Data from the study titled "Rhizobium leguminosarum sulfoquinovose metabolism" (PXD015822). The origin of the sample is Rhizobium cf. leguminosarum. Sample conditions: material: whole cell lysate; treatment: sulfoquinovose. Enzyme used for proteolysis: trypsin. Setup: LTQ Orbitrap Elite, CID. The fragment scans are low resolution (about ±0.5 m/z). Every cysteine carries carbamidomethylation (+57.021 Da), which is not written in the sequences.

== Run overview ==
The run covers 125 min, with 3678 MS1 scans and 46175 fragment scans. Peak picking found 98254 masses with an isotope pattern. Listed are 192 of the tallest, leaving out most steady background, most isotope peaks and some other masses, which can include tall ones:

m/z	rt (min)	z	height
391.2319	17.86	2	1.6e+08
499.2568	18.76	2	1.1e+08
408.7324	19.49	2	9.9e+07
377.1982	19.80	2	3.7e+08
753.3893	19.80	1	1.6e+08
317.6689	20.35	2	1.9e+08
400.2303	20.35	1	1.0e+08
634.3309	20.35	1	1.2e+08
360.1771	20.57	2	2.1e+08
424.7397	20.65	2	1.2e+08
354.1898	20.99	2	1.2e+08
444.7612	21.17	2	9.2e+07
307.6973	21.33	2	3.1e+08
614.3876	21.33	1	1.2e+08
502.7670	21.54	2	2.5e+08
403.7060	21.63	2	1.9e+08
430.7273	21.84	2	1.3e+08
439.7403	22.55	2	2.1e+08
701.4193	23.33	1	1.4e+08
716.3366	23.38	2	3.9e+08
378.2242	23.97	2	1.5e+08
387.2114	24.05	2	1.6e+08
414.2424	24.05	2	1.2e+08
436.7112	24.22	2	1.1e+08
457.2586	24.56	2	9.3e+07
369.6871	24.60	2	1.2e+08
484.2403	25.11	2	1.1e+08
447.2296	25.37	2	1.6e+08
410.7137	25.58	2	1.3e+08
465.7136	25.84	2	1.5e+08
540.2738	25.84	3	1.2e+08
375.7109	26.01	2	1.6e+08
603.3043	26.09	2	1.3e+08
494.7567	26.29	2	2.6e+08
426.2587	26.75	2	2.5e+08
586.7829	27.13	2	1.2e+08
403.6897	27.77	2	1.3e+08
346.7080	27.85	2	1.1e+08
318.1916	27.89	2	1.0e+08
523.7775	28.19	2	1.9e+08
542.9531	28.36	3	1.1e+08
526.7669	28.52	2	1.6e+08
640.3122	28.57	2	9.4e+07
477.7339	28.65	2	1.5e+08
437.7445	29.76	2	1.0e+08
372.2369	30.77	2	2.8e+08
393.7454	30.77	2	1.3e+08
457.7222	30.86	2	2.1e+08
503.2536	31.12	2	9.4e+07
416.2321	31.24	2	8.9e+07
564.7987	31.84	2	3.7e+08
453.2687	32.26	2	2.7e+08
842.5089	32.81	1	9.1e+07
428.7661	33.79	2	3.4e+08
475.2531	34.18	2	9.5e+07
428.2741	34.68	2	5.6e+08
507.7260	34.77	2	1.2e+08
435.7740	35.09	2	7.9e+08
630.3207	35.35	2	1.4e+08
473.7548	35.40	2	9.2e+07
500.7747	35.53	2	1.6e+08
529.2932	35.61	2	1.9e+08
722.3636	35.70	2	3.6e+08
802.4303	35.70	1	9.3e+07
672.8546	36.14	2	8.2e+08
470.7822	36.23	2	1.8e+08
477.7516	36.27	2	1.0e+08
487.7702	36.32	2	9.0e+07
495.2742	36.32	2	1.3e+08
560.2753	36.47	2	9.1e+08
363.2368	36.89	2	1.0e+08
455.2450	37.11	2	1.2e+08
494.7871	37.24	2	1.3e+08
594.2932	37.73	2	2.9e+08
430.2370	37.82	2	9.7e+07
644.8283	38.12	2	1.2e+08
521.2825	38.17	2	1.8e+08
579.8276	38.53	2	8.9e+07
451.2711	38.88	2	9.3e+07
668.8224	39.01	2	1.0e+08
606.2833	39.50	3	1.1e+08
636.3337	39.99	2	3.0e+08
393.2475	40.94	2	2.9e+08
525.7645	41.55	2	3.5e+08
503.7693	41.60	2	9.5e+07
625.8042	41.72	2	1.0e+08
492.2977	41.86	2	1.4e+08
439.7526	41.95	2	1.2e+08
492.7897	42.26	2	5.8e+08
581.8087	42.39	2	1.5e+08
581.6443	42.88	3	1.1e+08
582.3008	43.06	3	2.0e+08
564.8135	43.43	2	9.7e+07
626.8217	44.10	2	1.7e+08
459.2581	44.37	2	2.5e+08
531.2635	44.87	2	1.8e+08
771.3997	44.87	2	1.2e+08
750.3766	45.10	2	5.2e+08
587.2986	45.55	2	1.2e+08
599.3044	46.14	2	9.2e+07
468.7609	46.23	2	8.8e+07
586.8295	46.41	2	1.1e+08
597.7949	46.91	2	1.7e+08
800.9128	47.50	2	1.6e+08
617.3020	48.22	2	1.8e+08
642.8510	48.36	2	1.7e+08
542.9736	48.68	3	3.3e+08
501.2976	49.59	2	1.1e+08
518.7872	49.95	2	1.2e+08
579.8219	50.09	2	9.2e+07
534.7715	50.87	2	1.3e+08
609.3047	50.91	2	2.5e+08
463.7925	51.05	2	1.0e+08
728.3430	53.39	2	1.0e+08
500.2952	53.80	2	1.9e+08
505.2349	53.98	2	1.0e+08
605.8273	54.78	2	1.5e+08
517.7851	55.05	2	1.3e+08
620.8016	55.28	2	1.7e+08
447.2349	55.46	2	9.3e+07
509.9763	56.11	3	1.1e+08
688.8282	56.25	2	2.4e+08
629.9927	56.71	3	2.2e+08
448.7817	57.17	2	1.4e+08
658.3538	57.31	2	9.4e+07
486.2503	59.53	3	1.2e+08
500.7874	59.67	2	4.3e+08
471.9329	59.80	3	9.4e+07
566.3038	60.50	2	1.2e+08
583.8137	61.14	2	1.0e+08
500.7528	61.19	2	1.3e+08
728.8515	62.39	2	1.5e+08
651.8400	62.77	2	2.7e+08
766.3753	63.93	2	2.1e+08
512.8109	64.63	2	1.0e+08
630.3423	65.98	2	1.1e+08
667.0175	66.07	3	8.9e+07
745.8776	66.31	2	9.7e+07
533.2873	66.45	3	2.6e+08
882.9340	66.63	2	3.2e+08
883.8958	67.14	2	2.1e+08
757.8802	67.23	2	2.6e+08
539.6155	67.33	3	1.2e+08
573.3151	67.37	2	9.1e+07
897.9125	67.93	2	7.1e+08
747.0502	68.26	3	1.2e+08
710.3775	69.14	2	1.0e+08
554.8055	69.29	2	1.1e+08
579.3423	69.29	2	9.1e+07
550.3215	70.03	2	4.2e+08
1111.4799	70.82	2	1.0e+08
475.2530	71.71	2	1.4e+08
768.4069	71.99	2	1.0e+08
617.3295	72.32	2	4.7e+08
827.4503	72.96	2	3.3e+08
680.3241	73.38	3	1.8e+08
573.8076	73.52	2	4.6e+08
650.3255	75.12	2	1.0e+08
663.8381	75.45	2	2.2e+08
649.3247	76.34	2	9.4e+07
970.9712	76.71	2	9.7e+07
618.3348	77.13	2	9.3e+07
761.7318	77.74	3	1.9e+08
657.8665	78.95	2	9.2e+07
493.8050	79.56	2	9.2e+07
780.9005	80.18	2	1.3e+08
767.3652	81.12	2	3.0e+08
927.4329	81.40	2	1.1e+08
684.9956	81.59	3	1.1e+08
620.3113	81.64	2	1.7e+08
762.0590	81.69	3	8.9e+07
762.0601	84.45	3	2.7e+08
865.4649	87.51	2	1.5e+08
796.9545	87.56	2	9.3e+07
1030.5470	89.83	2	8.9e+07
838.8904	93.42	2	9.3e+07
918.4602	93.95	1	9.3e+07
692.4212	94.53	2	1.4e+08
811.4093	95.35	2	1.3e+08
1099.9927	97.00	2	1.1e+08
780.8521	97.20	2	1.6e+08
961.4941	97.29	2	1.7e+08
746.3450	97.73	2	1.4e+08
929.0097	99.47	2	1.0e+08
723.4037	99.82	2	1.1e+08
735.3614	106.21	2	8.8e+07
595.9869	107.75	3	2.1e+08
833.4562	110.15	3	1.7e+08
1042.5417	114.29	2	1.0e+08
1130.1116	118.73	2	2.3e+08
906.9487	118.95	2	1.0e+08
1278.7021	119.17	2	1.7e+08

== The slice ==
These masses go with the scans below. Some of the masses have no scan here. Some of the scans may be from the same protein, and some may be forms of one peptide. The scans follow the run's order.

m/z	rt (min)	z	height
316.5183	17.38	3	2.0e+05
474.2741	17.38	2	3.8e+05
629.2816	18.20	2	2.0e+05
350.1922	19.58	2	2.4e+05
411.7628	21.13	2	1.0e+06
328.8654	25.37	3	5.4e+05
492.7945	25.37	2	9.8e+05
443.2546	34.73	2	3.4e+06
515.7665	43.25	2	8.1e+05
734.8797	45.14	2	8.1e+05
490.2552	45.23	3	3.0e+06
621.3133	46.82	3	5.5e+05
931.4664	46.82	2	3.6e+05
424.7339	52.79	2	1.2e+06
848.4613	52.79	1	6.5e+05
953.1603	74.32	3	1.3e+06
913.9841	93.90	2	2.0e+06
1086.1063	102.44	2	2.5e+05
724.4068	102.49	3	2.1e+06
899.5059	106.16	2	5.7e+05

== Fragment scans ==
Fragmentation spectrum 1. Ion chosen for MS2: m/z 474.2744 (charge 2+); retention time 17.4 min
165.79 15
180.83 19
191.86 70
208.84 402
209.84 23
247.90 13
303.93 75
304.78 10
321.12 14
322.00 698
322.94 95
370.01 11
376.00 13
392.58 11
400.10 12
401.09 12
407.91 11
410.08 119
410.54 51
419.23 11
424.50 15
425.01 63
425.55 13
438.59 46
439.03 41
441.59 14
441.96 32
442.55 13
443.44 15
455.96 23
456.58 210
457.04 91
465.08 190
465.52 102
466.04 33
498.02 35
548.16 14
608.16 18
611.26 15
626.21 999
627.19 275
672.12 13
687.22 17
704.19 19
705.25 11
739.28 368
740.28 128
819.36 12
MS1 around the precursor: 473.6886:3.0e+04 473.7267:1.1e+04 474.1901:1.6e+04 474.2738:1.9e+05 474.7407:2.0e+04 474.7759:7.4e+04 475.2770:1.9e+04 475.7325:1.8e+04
Matched peaks: {"b2": 208.84, "b3-H2O": 303.93, "b3": 322.00, "y7 2+": 438.59, "prec-H2O 2+": 465.08, "y5": 626.21, "y5 isotope": 627.19, "y6": 739.28, "y6 isotope": 740.28}
Plausible peptides: {"AHLPERPK": "99%"}
Source protein: Hydroxypyruvate reductase (A4U53_09280, A0A179BAF9, Rhizobium leguminosarum)

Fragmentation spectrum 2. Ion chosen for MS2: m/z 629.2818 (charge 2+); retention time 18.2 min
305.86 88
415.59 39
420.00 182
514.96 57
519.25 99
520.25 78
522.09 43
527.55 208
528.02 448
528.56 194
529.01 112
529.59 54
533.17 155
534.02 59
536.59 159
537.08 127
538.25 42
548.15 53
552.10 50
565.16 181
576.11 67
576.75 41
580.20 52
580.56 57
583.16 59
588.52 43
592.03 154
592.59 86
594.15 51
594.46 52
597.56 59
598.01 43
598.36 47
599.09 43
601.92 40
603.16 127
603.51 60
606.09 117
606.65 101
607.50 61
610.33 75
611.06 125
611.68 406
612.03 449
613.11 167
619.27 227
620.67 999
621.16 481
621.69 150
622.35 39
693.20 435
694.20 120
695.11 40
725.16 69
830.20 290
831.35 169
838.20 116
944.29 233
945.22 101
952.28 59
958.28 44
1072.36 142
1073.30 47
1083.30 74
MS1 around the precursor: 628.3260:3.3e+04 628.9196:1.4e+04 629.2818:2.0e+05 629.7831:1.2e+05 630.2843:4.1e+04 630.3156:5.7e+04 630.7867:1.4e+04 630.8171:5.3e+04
Matched peaks: {"y6 2+": 415.59, "y3": 420.00, "y4": 533.17, "y4 isotope": 534.02, "y8 2+": 536.59, "b5-NH3": 548.15, "b5": 565.16, "prec-NH3 2+": 621.16, "y5": 693.20, "y5 isotope": 694.20, "b6": 725.16, "y6": 830.20, "y6 isotope": 831.35, "b7": 838.20, "y7": 944.29, "y7 isotope": 945.22, "b8": 952.28, "y8": 1072.36, "y8 isotope": 1073.30, "b9": 1083.30}
Plausible peptides: {"GQQNHCLNMR": "99%"}
Source protein: L-idonate 5-dehydrogenase (EV131_109182, A0AAX2QIK9, Rhizobium laguerreae)

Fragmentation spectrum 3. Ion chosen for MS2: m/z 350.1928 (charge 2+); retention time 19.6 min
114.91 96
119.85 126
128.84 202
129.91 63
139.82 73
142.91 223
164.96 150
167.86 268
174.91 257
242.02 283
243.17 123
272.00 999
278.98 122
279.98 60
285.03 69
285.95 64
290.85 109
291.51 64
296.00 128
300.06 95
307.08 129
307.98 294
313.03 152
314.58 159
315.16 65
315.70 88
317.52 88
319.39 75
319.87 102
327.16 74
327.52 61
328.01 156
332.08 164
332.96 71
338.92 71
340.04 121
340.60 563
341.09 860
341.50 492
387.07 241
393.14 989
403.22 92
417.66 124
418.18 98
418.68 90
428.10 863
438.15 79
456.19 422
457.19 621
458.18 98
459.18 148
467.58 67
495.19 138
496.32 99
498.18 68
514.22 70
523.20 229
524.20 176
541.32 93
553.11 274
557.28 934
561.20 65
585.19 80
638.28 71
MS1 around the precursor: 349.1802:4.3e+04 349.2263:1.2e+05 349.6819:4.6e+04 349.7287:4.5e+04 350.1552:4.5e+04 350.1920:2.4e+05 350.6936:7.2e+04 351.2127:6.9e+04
Matched peaks: {"a2": 114.91, "b2": 142.91, "y1": 174.91, "y2": 272.00, "y5 2+": 278.98, "a4": 285.03, "b4": 313.03, "y6 2+": 314.58, "prec-H2O 2+": 341.09, "y3": 387.07, "b5": 428.10, "y5": 557.28}
Plausible peptides: {"AAGLDPR": "90%"}
Source protein: Hydroxypyruvate reductase (A4U53_09280, A0A179BAF9, Rhizobium leguminosarum)

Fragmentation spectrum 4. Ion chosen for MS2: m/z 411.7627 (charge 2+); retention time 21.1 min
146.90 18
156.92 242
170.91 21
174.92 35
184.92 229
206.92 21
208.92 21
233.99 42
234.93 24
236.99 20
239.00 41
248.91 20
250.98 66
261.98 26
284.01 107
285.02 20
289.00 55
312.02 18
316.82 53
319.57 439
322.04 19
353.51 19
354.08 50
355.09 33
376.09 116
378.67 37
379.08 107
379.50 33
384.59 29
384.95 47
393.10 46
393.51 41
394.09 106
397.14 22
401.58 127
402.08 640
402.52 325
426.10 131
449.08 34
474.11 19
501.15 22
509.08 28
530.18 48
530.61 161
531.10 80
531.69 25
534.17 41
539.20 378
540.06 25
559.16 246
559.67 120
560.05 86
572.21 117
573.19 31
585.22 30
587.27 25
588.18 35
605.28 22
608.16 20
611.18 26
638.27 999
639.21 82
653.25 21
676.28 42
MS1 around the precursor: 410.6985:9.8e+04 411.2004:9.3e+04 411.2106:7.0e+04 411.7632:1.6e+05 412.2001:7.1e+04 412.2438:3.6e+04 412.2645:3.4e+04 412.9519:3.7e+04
Matched peaks: {"a2": 156.92, "b2": 184.92, "b3": 284.01, "y3": 289.00, "y6 2+": 319.57, "y7 2+": 376.09, "b4-H2O": 379.08, "b4": 397.14, "prec-H2O 2+": 402.52, "y4": 426.10, "b5": 534.17, "y5": 539.20, "y5 isotope": 540.06, "b6-H2O": 587.27, "b6": 605.28, "y6": 638.27, "y6 isotope": 639.21, "b7": 676.28}
Plausible peptides: {"AIVIHAAK": "99%"}
Source protein: L-idonate 5-dehydrogenase (EV131_109182, A0AAX2QIK9, Rhizobium laguerreae)

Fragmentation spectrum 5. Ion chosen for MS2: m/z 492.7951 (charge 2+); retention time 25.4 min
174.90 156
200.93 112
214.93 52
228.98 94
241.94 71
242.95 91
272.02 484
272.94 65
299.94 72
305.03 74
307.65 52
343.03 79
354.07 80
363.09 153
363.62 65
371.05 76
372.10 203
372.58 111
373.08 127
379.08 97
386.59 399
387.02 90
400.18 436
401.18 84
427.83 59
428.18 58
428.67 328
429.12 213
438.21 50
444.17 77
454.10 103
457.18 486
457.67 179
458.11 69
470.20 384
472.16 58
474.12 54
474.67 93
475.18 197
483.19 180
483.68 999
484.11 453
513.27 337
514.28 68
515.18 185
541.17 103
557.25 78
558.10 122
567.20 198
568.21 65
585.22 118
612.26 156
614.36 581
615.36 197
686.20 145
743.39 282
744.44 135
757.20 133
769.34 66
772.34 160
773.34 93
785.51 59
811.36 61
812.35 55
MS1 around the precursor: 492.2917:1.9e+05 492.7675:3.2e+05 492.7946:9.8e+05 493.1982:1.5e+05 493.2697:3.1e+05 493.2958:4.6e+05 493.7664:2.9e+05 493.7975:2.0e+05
Matched peaks: {"y1": 174.90, "b3": 241.94, "y2": 272.02, "y5 2+": 307.65, "b4": 371.05, "y3": 400.18, "y3 isotope": 401.18, "y7 2+": 428.67, "a5": 444.17, "b5-H2O": 454.10, "y8 2+": 457.18, "b5": 472.16, "prec-H2O 2+": 483.68, "y4": 513.27, "y4 isotope": 514.28, "a6": 557.25, "b6-H2O": 567.20, "b6-H2O isotope": 568.21, "b6": 585.22, "y5": 614.36, "y5 isotope": 615.36, "y6": 743.39, "y6 isotope": 744.44}
Plausible peptides: {"AGLETLKPR": "99%"}
Source protein: L-idonate 5-dehydrogenase (EV131_109182, A0AAX2QIK9, Rhizobium laguerreae)

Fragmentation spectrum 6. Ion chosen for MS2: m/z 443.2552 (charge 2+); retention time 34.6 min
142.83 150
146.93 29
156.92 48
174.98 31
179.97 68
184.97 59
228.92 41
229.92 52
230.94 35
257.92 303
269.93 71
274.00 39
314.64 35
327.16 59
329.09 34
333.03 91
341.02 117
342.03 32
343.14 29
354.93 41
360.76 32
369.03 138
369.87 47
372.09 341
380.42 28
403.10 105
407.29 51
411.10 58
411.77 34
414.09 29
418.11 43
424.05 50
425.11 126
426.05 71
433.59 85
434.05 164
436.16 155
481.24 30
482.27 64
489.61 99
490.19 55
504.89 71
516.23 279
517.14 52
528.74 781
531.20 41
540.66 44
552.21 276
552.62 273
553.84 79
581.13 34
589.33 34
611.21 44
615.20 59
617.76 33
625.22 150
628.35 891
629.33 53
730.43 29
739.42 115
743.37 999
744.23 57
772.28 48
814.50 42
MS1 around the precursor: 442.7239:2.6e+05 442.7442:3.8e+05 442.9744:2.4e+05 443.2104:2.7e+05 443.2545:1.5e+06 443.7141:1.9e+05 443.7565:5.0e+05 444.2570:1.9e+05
Matched peaks: {"b2": 142.83, "y1": 146.93, "b3": 257.92, "y7 2+": 372.09, "prec-H2O 2+": 434.05, "y5": 531.20, "y6": 628.35, "y6 isotope": 629.33, "b8": 739.42, "y7": 743.37, "y7 isotope": 744.23, "y8": 814.50}
Plausible peptides: {"AADPLTGIK": "99%"}
Source protein: Hydroxypyruvate reductase (A4U53_09280, A0A179BAF9, Rhizobium leguminosarum)

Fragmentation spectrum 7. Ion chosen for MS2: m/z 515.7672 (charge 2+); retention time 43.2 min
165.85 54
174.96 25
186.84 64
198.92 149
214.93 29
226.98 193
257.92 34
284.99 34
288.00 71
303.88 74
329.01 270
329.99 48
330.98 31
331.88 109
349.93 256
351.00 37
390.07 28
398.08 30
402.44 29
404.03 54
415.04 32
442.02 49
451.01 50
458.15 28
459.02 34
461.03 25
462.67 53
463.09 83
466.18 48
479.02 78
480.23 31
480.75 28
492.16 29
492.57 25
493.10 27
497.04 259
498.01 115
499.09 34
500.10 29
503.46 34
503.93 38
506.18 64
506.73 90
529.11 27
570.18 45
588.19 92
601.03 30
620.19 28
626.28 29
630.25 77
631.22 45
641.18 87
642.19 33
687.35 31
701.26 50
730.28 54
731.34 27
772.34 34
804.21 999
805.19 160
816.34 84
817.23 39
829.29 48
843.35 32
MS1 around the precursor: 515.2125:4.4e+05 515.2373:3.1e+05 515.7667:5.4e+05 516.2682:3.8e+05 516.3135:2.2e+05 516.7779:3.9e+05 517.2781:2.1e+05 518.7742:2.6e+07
Matched peaks: {"a2": 198.92, "b2": 226.98, "b4": 461.03, "prec-H2O 2+": 506.73, "y4": 570.18, "y5": 641.18, "y5 isotope": 642.19, "y6": 804.21, "y6 isotope": 805.19}
Plausible peptides: {"IIYAYEMK": "35%"}
Source protein: ATPase (A4A59_18195, A0A154IIV1, Rhizobium leguminosarum), if the peptide is right

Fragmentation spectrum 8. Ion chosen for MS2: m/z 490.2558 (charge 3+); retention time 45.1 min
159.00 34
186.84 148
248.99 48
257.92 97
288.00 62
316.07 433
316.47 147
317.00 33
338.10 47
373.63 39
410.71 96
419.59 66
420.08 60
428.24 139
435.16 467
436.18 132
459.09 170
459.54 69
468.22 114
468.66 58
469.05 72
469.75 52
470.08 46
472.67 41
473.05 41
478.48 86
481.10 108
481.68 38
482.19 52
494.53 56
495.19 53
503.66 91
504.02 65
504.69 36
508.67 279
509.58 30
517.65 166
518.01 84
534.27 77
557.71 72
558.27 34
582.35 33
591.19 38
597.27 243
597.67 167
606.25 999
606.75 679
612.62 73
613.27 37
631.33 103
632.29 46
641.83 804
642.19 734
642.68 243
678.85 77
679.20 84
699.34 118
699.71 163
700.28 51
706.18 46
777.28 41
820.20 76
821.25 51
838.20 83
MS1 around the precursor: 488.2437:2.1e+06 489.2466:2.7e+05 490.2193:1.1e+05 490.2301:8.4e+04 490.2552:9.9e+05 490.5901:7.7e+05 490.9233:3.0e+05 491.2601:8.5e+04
Matched peaks: {"a2": 159.00, "b2": 186.84, "b3": 257.92, "y2": 288.00, "y5 2+": 316.07, "y6 2+": 373.63, "b8-H2O 2+": 410.71, "b8 2+": 419.59, "y11 3+": 428.24, "y3": 435.16, "y3 isotope": 436.18, "b9-H2O 2+": 459.09, "b9 2+": 468.22, "b10-H2O 2+": 508.67, "b10 2+": 517.65, "y4": 534.27, "y9 2+": 557.71, "y10-H2O 2+": 597.27, "y10 2+": 606.25, "y5-H2O": 613.27, "y5": 631.33, "y5 isotope": 632.29, "y11 2+": 641.83, "y12 2+": 699.71, "b8": 838.20}
Plausible peptides: {"ADAPRPDDPVFLR": "99%"}
Source protein: Hydroxypyruvate reductase (A4U53_09280, A0A179BAF9, Rhizobium leguminosarum)

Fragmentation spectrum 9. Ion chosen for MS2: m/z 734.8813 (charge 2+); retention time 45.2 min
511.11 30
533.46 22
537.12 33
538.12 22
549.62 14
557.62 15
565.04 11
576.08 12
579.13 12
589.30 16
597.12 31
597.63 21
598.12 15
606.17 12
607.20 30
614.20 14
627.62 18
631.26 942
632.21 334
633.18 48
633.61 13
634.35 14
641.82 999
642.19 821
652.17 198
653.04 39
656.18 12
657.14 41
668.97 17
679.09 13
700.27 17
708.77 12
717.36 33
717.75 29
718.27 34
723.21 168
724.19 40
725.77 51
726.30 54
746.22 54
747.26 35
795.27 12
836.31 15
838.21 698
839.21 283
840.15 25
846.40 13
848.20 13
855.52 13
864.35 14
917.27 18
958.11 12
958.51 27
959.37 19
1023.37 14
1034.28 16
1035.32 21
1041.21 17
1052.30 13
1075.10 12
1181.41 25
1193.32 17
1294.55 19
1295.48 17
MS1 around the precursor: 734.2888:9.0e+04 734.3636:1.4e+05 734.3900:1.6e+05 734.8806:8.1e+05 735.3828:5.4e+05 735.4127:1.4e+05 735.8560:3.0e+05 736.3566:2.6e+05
Same neutral mass as scan 8, in a different charge state and at about the same time. The peaks in common include scan 8's b8, y5 and y11 2+.
Matched peaks: {"b5": 511.11, "y5": 631.26, "y5 isotope": 632.21, "y11 2+": 641.82, "b7": 723.21, "b7 isotope": 724.19, "prec-H2O 2+": 725.77, "y6": 746.22, "b8": 838.21, "b8 isotope": 839.21, "y8": 958.51, "y8 isotope": 959.37, "b11": 1181.41}
Plausible peptides: {"ADAPRPDDPVFLR": "99%"}
Source protein: Hydroxypyruvate reductase (A4U53_09280, A0A179BAF9, Rhizobium leguminosarum)

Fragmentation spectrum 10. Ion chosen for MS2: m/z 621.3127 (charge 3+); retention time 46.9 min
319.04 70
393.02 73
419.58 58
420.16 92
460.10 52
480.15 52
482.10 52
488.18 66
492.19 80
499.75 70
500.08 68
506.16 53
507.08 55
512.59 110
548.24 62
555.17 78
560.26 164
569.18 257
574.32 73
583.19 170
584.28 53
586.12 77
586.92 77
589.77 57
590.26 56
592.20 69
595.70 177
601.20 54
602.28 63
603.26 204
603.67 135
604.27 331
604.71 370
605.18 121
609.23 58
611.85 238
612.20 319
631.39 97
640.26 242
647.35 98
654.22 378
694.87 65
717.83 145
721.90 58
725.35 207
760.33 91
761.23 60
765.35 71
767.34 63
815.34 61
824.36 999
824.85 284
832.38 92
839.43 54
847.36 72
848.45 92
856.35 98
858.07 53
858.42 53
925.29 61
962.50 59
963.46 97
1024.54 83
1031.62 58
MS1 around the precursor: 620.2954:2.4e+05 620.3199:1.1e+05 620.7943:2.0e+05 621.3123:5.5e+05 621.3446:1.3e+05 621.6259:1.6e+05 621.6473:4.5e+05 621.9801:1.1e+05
Matched peaks: {"y4": 420.16, "y10 2+ or b10 2+": 512.59, "b11-H2O 2+": 560.26, "b11 2+": 569.18, "y5": 583.19, "y5 isotope": 584.28, "b12-H2O 2+": 595.70, "b12 2+": 604.71, "b13-H2O 2+": 631.39, "b13 2+": 640.26, "y6": 654.22, "y14 2+": 717.83, "b14 2+": 721.90, "y7": 725.35, "b15 2+": 765.35, "y15 2+": 767.34, "y16 2+": 824.36, "b17 2+": 858.42, "b10 or y10": 1024.54}
Plausible peptides: {"TINVATHTADLAAYSADK": "99%"}
Source protein: L-idonate 5-dehydrogenase (EV131_109182, A0AAX2QIK9, Rhizobium laguerreae)

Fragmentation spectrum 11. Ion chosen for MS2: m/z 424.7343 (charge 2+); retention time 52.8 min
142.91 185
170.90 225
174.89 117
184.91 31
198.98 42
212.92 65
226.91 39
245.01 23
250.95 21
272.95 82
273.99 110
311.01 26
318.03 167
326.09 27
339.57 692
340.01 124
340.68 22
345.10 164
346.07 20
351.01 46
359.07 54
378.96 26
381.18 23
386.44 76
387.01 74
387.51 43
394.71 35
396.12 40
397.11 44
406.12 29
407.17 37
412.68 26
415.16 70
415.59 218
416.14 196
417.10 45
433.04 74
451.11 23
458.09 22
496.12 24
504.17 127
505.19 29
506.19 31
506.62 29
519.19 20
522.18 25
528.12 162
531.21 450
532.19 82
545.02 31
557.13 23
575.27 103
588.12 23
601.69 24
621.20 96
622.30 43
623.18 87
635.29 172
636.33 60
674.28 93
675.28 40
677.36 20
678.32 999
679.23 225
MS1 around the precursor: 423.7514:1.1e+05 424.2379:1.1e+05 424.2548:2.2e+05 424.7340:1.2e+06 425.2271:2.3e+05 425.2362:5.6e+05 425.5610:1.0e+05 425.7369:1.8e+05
Matched peaks: {"a2": 142.91, "b2": 170.90, "y1": 174.89, "y2": 273.99, "b3": 318.03, "y6 2+": 339.57, "y3": 345.10, "b4-H2O": 415.16, "prec-H2O 2+": 415.59, "y4": 416.14, "y4 isotope": 417.10, "b4": 433.04, "b5": 504.17, "b5 isotope": 505.19, "y5": 531.21, "y5 isotope": 532.19, "b6-H2O": 557.13, "b6": 575.27, "b7": 674.28, "b7 isotope": 675.28, "y6": 678.32, "y6 isotope": 679.23}
Plausible peptides: {"GLFDAAVR": "99%"}
Source protein: Hydroxypyruvate reductase (A4U53_09280, A0A179BAF9, Rhizobium leguminosarum)

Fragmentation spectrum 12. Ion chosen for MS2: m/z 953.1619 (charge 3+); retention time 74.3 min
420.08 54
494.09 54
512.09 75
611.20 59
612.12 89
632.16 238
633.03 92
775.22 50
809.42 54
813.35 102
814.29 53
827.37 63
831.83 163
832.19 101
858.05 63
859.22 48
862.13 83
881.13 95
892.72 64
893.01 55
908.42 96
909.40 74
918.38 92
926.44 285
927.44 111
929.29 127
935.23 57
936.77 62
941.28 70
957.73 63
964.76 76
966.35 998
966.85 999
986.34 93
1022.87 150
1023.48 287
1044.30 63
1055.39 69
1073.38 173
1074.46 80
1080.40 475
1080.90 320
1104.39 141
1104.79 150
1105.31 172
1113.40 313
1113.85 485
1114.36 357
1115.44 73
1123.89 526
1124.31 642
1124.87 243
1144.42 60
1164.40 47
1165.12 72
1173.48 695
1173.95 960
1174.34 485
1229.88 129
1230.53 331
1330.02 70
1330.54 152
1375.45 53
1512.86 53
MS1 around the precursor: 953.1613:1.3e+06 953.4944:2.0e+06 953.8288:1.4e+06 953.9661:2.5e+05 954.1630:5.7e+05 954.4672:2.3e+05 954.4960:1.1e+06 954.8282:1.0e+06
Matched peaks: {"y4": 420.08, "b6": 611.20, "y6": 632.16, "y6 isotope": 633.03, "b8": 813.35, "y17 2+": 831.83, "b18 2+": 892.72, "b9-H2O": 908.42, "y19 2+": 918.38, "b9": 926.44, "b9 isotope": 927.44, "y9": 929.29, "b20 2+": 964.76, "y20 2+": 966.85, "y10": 986.34, "y21 2+": 1022.87, "b10": 1023.48, "y11": 1073.38, "y11 isotope": 1074.46, "y22 2+": 1080.40, "b23-H2O 2+": 1104.39, "b23 2+": 1113.85, "y23 2+": 1124.31, "y12": 1144.42, "y24-H2O 2+": 1164.40, "y24 2+": 1173.95, "y25 2+": 1230.53, "y27 2+": 1330.54}
Plausible peptides: {"VVSLIVSDIPGDNPAHVASGPTVPDGSTR": "99%"}
Source protein: Hydroxypyruvate reductase (A4U53_09280, A0A179BAF9, Rhizobium leguminosarum)

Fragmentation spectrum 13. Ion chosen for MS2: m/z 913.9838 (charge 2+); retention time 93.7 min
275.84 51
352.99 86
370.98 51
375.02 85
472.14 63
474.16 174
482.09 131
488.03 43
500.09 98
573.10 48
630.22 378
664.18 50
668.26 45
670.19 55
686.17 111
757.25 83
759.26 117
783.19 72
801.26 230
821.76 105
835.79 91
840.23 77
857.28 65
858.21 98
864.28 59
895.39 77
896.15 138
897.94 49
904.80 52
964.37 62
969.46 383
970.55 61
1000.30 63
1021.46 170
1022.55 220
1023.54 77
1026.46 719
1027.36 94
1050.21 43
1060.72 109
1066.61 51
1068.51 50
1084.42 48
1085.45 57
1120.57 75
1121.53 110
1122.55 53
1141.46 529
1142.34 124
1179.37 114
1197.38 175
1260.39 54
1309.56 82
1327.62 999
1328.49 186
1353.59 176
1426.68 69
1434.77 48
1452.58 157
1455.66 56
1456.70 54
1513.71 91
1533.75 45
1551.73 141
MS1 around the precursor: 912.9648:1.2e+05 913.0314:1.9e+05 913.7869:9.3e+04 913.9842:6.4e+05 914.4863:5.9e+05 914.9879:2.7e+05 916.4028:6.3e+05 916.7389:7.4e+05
Matched peaks: {"y3": 375.02, "a5": 472.14, "y4": 474.16, "b5-H2O": 482.09, "b5": 500.09, "y5": 573.10, "y6": 630.22, "y12 2+": 664.18, "b6-H2O": 668.26, "b6": 686.17, "y14 2+": 757.25, "y7": 759.26, "b7-H2O": 783.19, "b7": 801.26, "y15 2+": 821.76, "b8-H2O": 840.23, "b8": 858.21, "prec-H2O 2+": 904.80, "y9": 969.46, "y9 isotope": 970.55, "y10": 1026.46, "y10 isotope": 1027.36, "b10": 1068.51, "y11": 1141.46, "y11 isotope": 1142.34, "b11-H2O": 1179.37, "b11": 1197.38, "y12-H2O": 1309.56, "y12": 1327.62, "y12 isotope": 1328.49, "b13": 1353.59, "y13": 1426.68, "b14": 1452.58, "y14": 1513.71, "b15-H2O": 1533.75, "b15": 1551.73}
Plausible peptides: {"ALESVWDGPLEGVVVTR": "99%"}
Source protein: Hydroxypyruvate reductase (A4U53_09280, A0A179BAF9, Rhizobium leguminosarum)

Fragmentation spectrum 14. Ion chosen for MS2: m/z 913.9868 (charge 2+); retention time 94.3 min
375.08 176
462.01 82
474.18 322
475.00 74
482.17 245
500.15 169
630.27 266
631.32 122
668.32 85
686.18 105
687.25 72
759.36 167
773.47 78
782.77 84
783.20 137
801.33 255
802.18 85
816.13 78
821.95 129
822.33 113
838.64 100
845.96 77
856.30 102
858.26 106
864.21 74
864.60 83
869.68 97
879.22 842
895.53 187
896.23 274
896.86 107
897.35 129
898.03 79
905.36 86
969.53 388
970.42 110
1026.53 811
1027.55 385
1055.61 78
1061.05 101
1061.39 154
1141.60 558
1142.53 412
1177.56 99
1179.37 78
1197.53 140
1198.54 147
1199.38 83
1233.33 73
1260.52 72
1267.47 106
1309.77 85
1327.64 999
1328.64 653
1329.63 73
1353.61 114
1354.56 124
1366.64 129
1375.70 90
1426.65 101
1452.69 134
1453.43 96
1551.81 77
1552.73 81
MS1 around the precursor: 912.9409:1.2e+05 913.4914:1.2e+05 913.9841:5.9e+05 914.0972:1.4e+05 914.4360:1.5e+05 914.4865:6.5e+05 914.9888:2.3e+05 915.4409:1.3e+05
The same precursor as scan 13. Shared peaks include scan 13's y6, y7, y9, y10, y11, y12, y13 and y15 2+.
Matched peaks: {"y3": 375.08, "y4": 474.18, "y4 isotope": 475.00, "b5-H2O": 482.17, "b5": 500.15, "y6": 630.27, "y6 isotope": 631.32, "b6-H2O": 668.32, "b6": 686.18, "y7": 759.36, "a7": 773.47, "b7": 801.33, "b7 isotope": 802.18, "y15 2+": 821.95, "b8": 858.26, "y9": 969.53, "y9 isotope": 970.42, "y10": 1026.53, "y10 isotope": 1027.55, "y11": 1141.60, "y11 isotope": 1142.53, "b11-H2O": 1179.37, "b11": 1197.53, "y12": 1327.64, "y12 isotope": 1328.64, "b13": 1353.61, "y13": 1426.65, "b14": 1452.69, "b15": 1551.81, "b15 isotope": 1552.73}
Plausible peptides: {"ALESVWDGPLEGVVVTR": "99%"}
Source protein: Hydroxypyruvate reductase (A4U53_09280, A0A179BAF9, Rhizobium leguminosarum)

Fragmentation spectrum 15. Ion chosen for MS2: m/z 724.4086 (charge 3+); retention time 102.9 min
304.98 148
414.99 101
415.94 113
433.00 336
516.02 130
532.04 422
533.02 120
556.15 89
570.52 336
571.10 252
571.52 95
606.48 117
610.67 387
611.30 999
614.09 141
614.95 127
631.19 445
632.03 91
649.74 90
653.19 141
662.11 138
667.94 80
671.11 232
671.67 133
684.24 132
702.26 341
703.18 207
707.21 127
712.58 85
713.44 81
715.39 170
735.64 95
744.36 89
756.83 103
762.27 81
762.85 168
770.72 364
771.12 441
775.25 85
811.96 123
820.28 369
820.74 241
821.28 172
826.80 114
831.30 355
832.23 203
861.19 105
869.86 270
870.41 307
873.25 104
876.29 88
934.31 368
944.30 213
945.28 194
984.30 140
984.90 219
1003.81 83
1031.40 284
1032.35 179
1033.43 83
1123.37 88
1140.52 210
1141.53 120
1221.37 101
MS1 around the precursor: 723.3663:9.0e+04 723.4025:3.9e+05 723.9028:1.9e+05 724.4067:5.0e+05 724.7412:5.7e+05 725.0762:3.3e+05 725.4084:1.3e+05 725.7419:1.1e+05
Matched peaks: {"y3": 304.98, "y4": 433.00, "y5": 532.04, "y5 isotope": 533.02, "b5": 556.15, "y11 2+": 570.52, "b11 2+ or y6-NH3": 614.09, "y6": 631.19, "y6 isotope": 632.03, "b6": 684.24, "y7": 702.26, "y14 2+": 744.36, "b14 2+": 770.72, "b15 2+": 820.28, "y8": 831.30, "y8 isotope": 832.23, "b16 2+": 870.41, "b17 2+": 934.31, "y9": 944.30, "b18 2+": 984.90, "b9": 1031.40, "b9 isotope": 1032.35, "y11": 1140.52, "y11 isotope": 1141.53}
Plausible peptides: {"KLSNLQSM[Oxidation]LPVLEAVVQTGK": "90%"}

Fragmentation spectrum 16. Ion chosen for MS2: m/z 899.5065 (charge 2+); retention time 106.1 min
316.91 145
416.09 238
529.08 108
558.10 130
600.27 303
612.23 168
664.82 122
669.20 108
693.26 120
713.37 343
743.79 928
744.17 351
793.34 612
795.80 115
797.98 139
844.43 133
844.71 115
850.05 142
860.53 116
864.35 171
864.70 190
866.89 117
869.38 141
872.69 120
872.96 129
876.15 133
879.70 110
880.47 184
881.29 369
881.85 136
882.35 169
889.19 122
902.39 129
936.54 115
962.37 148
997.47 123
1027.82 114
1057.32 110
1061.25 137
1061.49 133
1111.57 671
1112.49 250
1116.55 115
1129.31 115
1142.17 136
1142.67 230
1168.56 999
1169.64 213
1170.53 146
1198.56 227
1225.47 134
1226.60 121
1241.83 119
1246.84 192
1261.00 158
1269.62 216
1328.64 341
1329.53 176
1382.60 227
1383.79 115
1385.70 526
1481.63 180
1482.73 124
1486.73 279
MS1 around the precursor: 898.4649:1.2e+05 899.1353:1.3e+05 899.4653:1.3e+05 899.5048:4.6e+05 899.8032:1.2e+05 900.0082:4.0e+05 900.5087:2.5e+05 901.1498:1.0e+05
Matched peaks: {"y4": 416.09, "y6": 600.27, "b6-H2O": 612.23, "y13 2+": 664.82, "b7-H2O": 669.20, "y14 2+": 693.26, "y7": 713.37, "y15 2+": 743.79, "y16 2+": 793.34, "y8": 844.43, "y17 2+": 850.05, "a9": 869.38, "y10-NH3": 997.47, "y11": 1111.57, "y11 isotope": 1112.49, "y12": 1168.56, "y12 isotope": 1169.64, "b12": 1198.56, "b13": 1269.62, "y13": 1328.64, "y13 isotope": 1329.53, "b14": 1382.60, "b14 isotope": 1383.79, "y14": 1385.70, "b15": 1481.63, "b15 isotope": 1482.73, "y15": 1486.73}
Plausible peptides: {"VLVTGCGPIGMLAIVAAR": "99%"}
Source protein: L-idonate 5-dehydrogenase (EV131_109182, A0AAX2QIK9, Rhizobium laguerreae)

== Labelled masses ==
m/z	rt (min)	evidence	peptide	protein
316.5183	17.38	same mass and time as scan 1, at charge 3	AHLPERPK	Hydroxypyruvate reductase (A0A179BAF9)
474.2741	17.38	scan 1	AHLPERPK	Hydroxypyruvate reductase (A0A179BAF9)
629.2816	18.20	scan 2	GQQNHCLNMR	L-idonate 5-dehydrogenase (A0AAX2QIK9)
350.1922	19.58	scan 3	AAGLDPR	Hydroxypyruvate reductase (A0A179BAF9)
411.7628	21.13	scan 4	AIVIHAAK	L-idonate 5-dehydrogenase (A0AAX2QIK9)
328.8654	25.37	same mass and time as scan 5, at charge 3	AGLETLKPR	L-idonate 5-dehydrogenase (A0AAX2QIK9)
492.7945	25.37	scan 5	AGLETLKPR	L-idonate 5-dehydrogenase (A0AAX2QIK9)
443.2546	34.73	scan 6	AADPLTGIK	Hydroxypyruvate reductase (A0A179BAF9)
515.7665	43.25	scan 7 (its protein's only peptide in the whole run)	IIYAYEMK (only a guess)	ATPase (A0A154IIV1), if the peptide is right (rests on one peptide)
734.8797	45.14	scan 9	ADAPRPDDPVFLR	Hydroxypyruvate reductase (A0A179BAF9)
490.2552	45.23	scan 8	ADAPRPDDPVFLR	Hydroxypyruvate reductase (A0A179BAF9)
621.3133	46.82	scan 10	TINVATHTADLAAYSADK	L-idonate 5-dehydrogenase (A0AAX2QIK9)
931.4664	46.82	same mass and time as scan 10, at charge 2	TINVATHTADLAAYSADK	L-idonate 5-dehydrogenase (A0AAX2QIK9)
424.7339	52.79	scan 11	GLFDAAVR	Hydroxypyruvate reductase (A0A179BAF9)
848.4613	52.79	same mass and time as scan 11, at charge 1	GLFDAAVR	Hydroxypyruvate reductase (A0A179BAF9)
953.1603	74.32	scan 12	VVSLIVSDIPGDNPAHVASGPTVPDGSTR	Hydroxypyruvate reductase (A0A179BAF9)
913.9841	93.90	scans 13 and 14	ALESVWDGPLEGVVVTR	Hydroxypyruvate reductase (A0A179BAF9)
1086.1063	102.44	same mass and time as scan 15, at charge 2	KLSNLQSM[Oxidation]LPVLEAVVQTGK	-
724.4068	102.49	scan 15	KLSNLQSM[Oxidation]LPVLEAVVQTGK	-
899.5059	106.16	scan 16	VLVTGCGPIGMLAIVAAR	L-idonate 5-dehydrogenase (A0AAX2QIK9)

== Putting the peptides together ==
- Scans 1, 3, 6, 8, 9, 11, 12, 13 and 14: 7 peptides of Hydroxypyruvate reductase (A4U53_09280, A0A179BAF9, Rhizobium leguminosarum). These scans cover residues 12-36, 54-70, 178-206, 233-245 and 378-384 of its 421 residues.
- Scans 2, 4, 5, 10 and 16: 5 peptides of L-idonate 5-dehydrogenase (EV131_109182, A0AAX2QIK9, Rhizobium laguerreae). These scans cover residues 3-10, 101-110, 172-189, 217-234 and 252-260 of its 343 residues.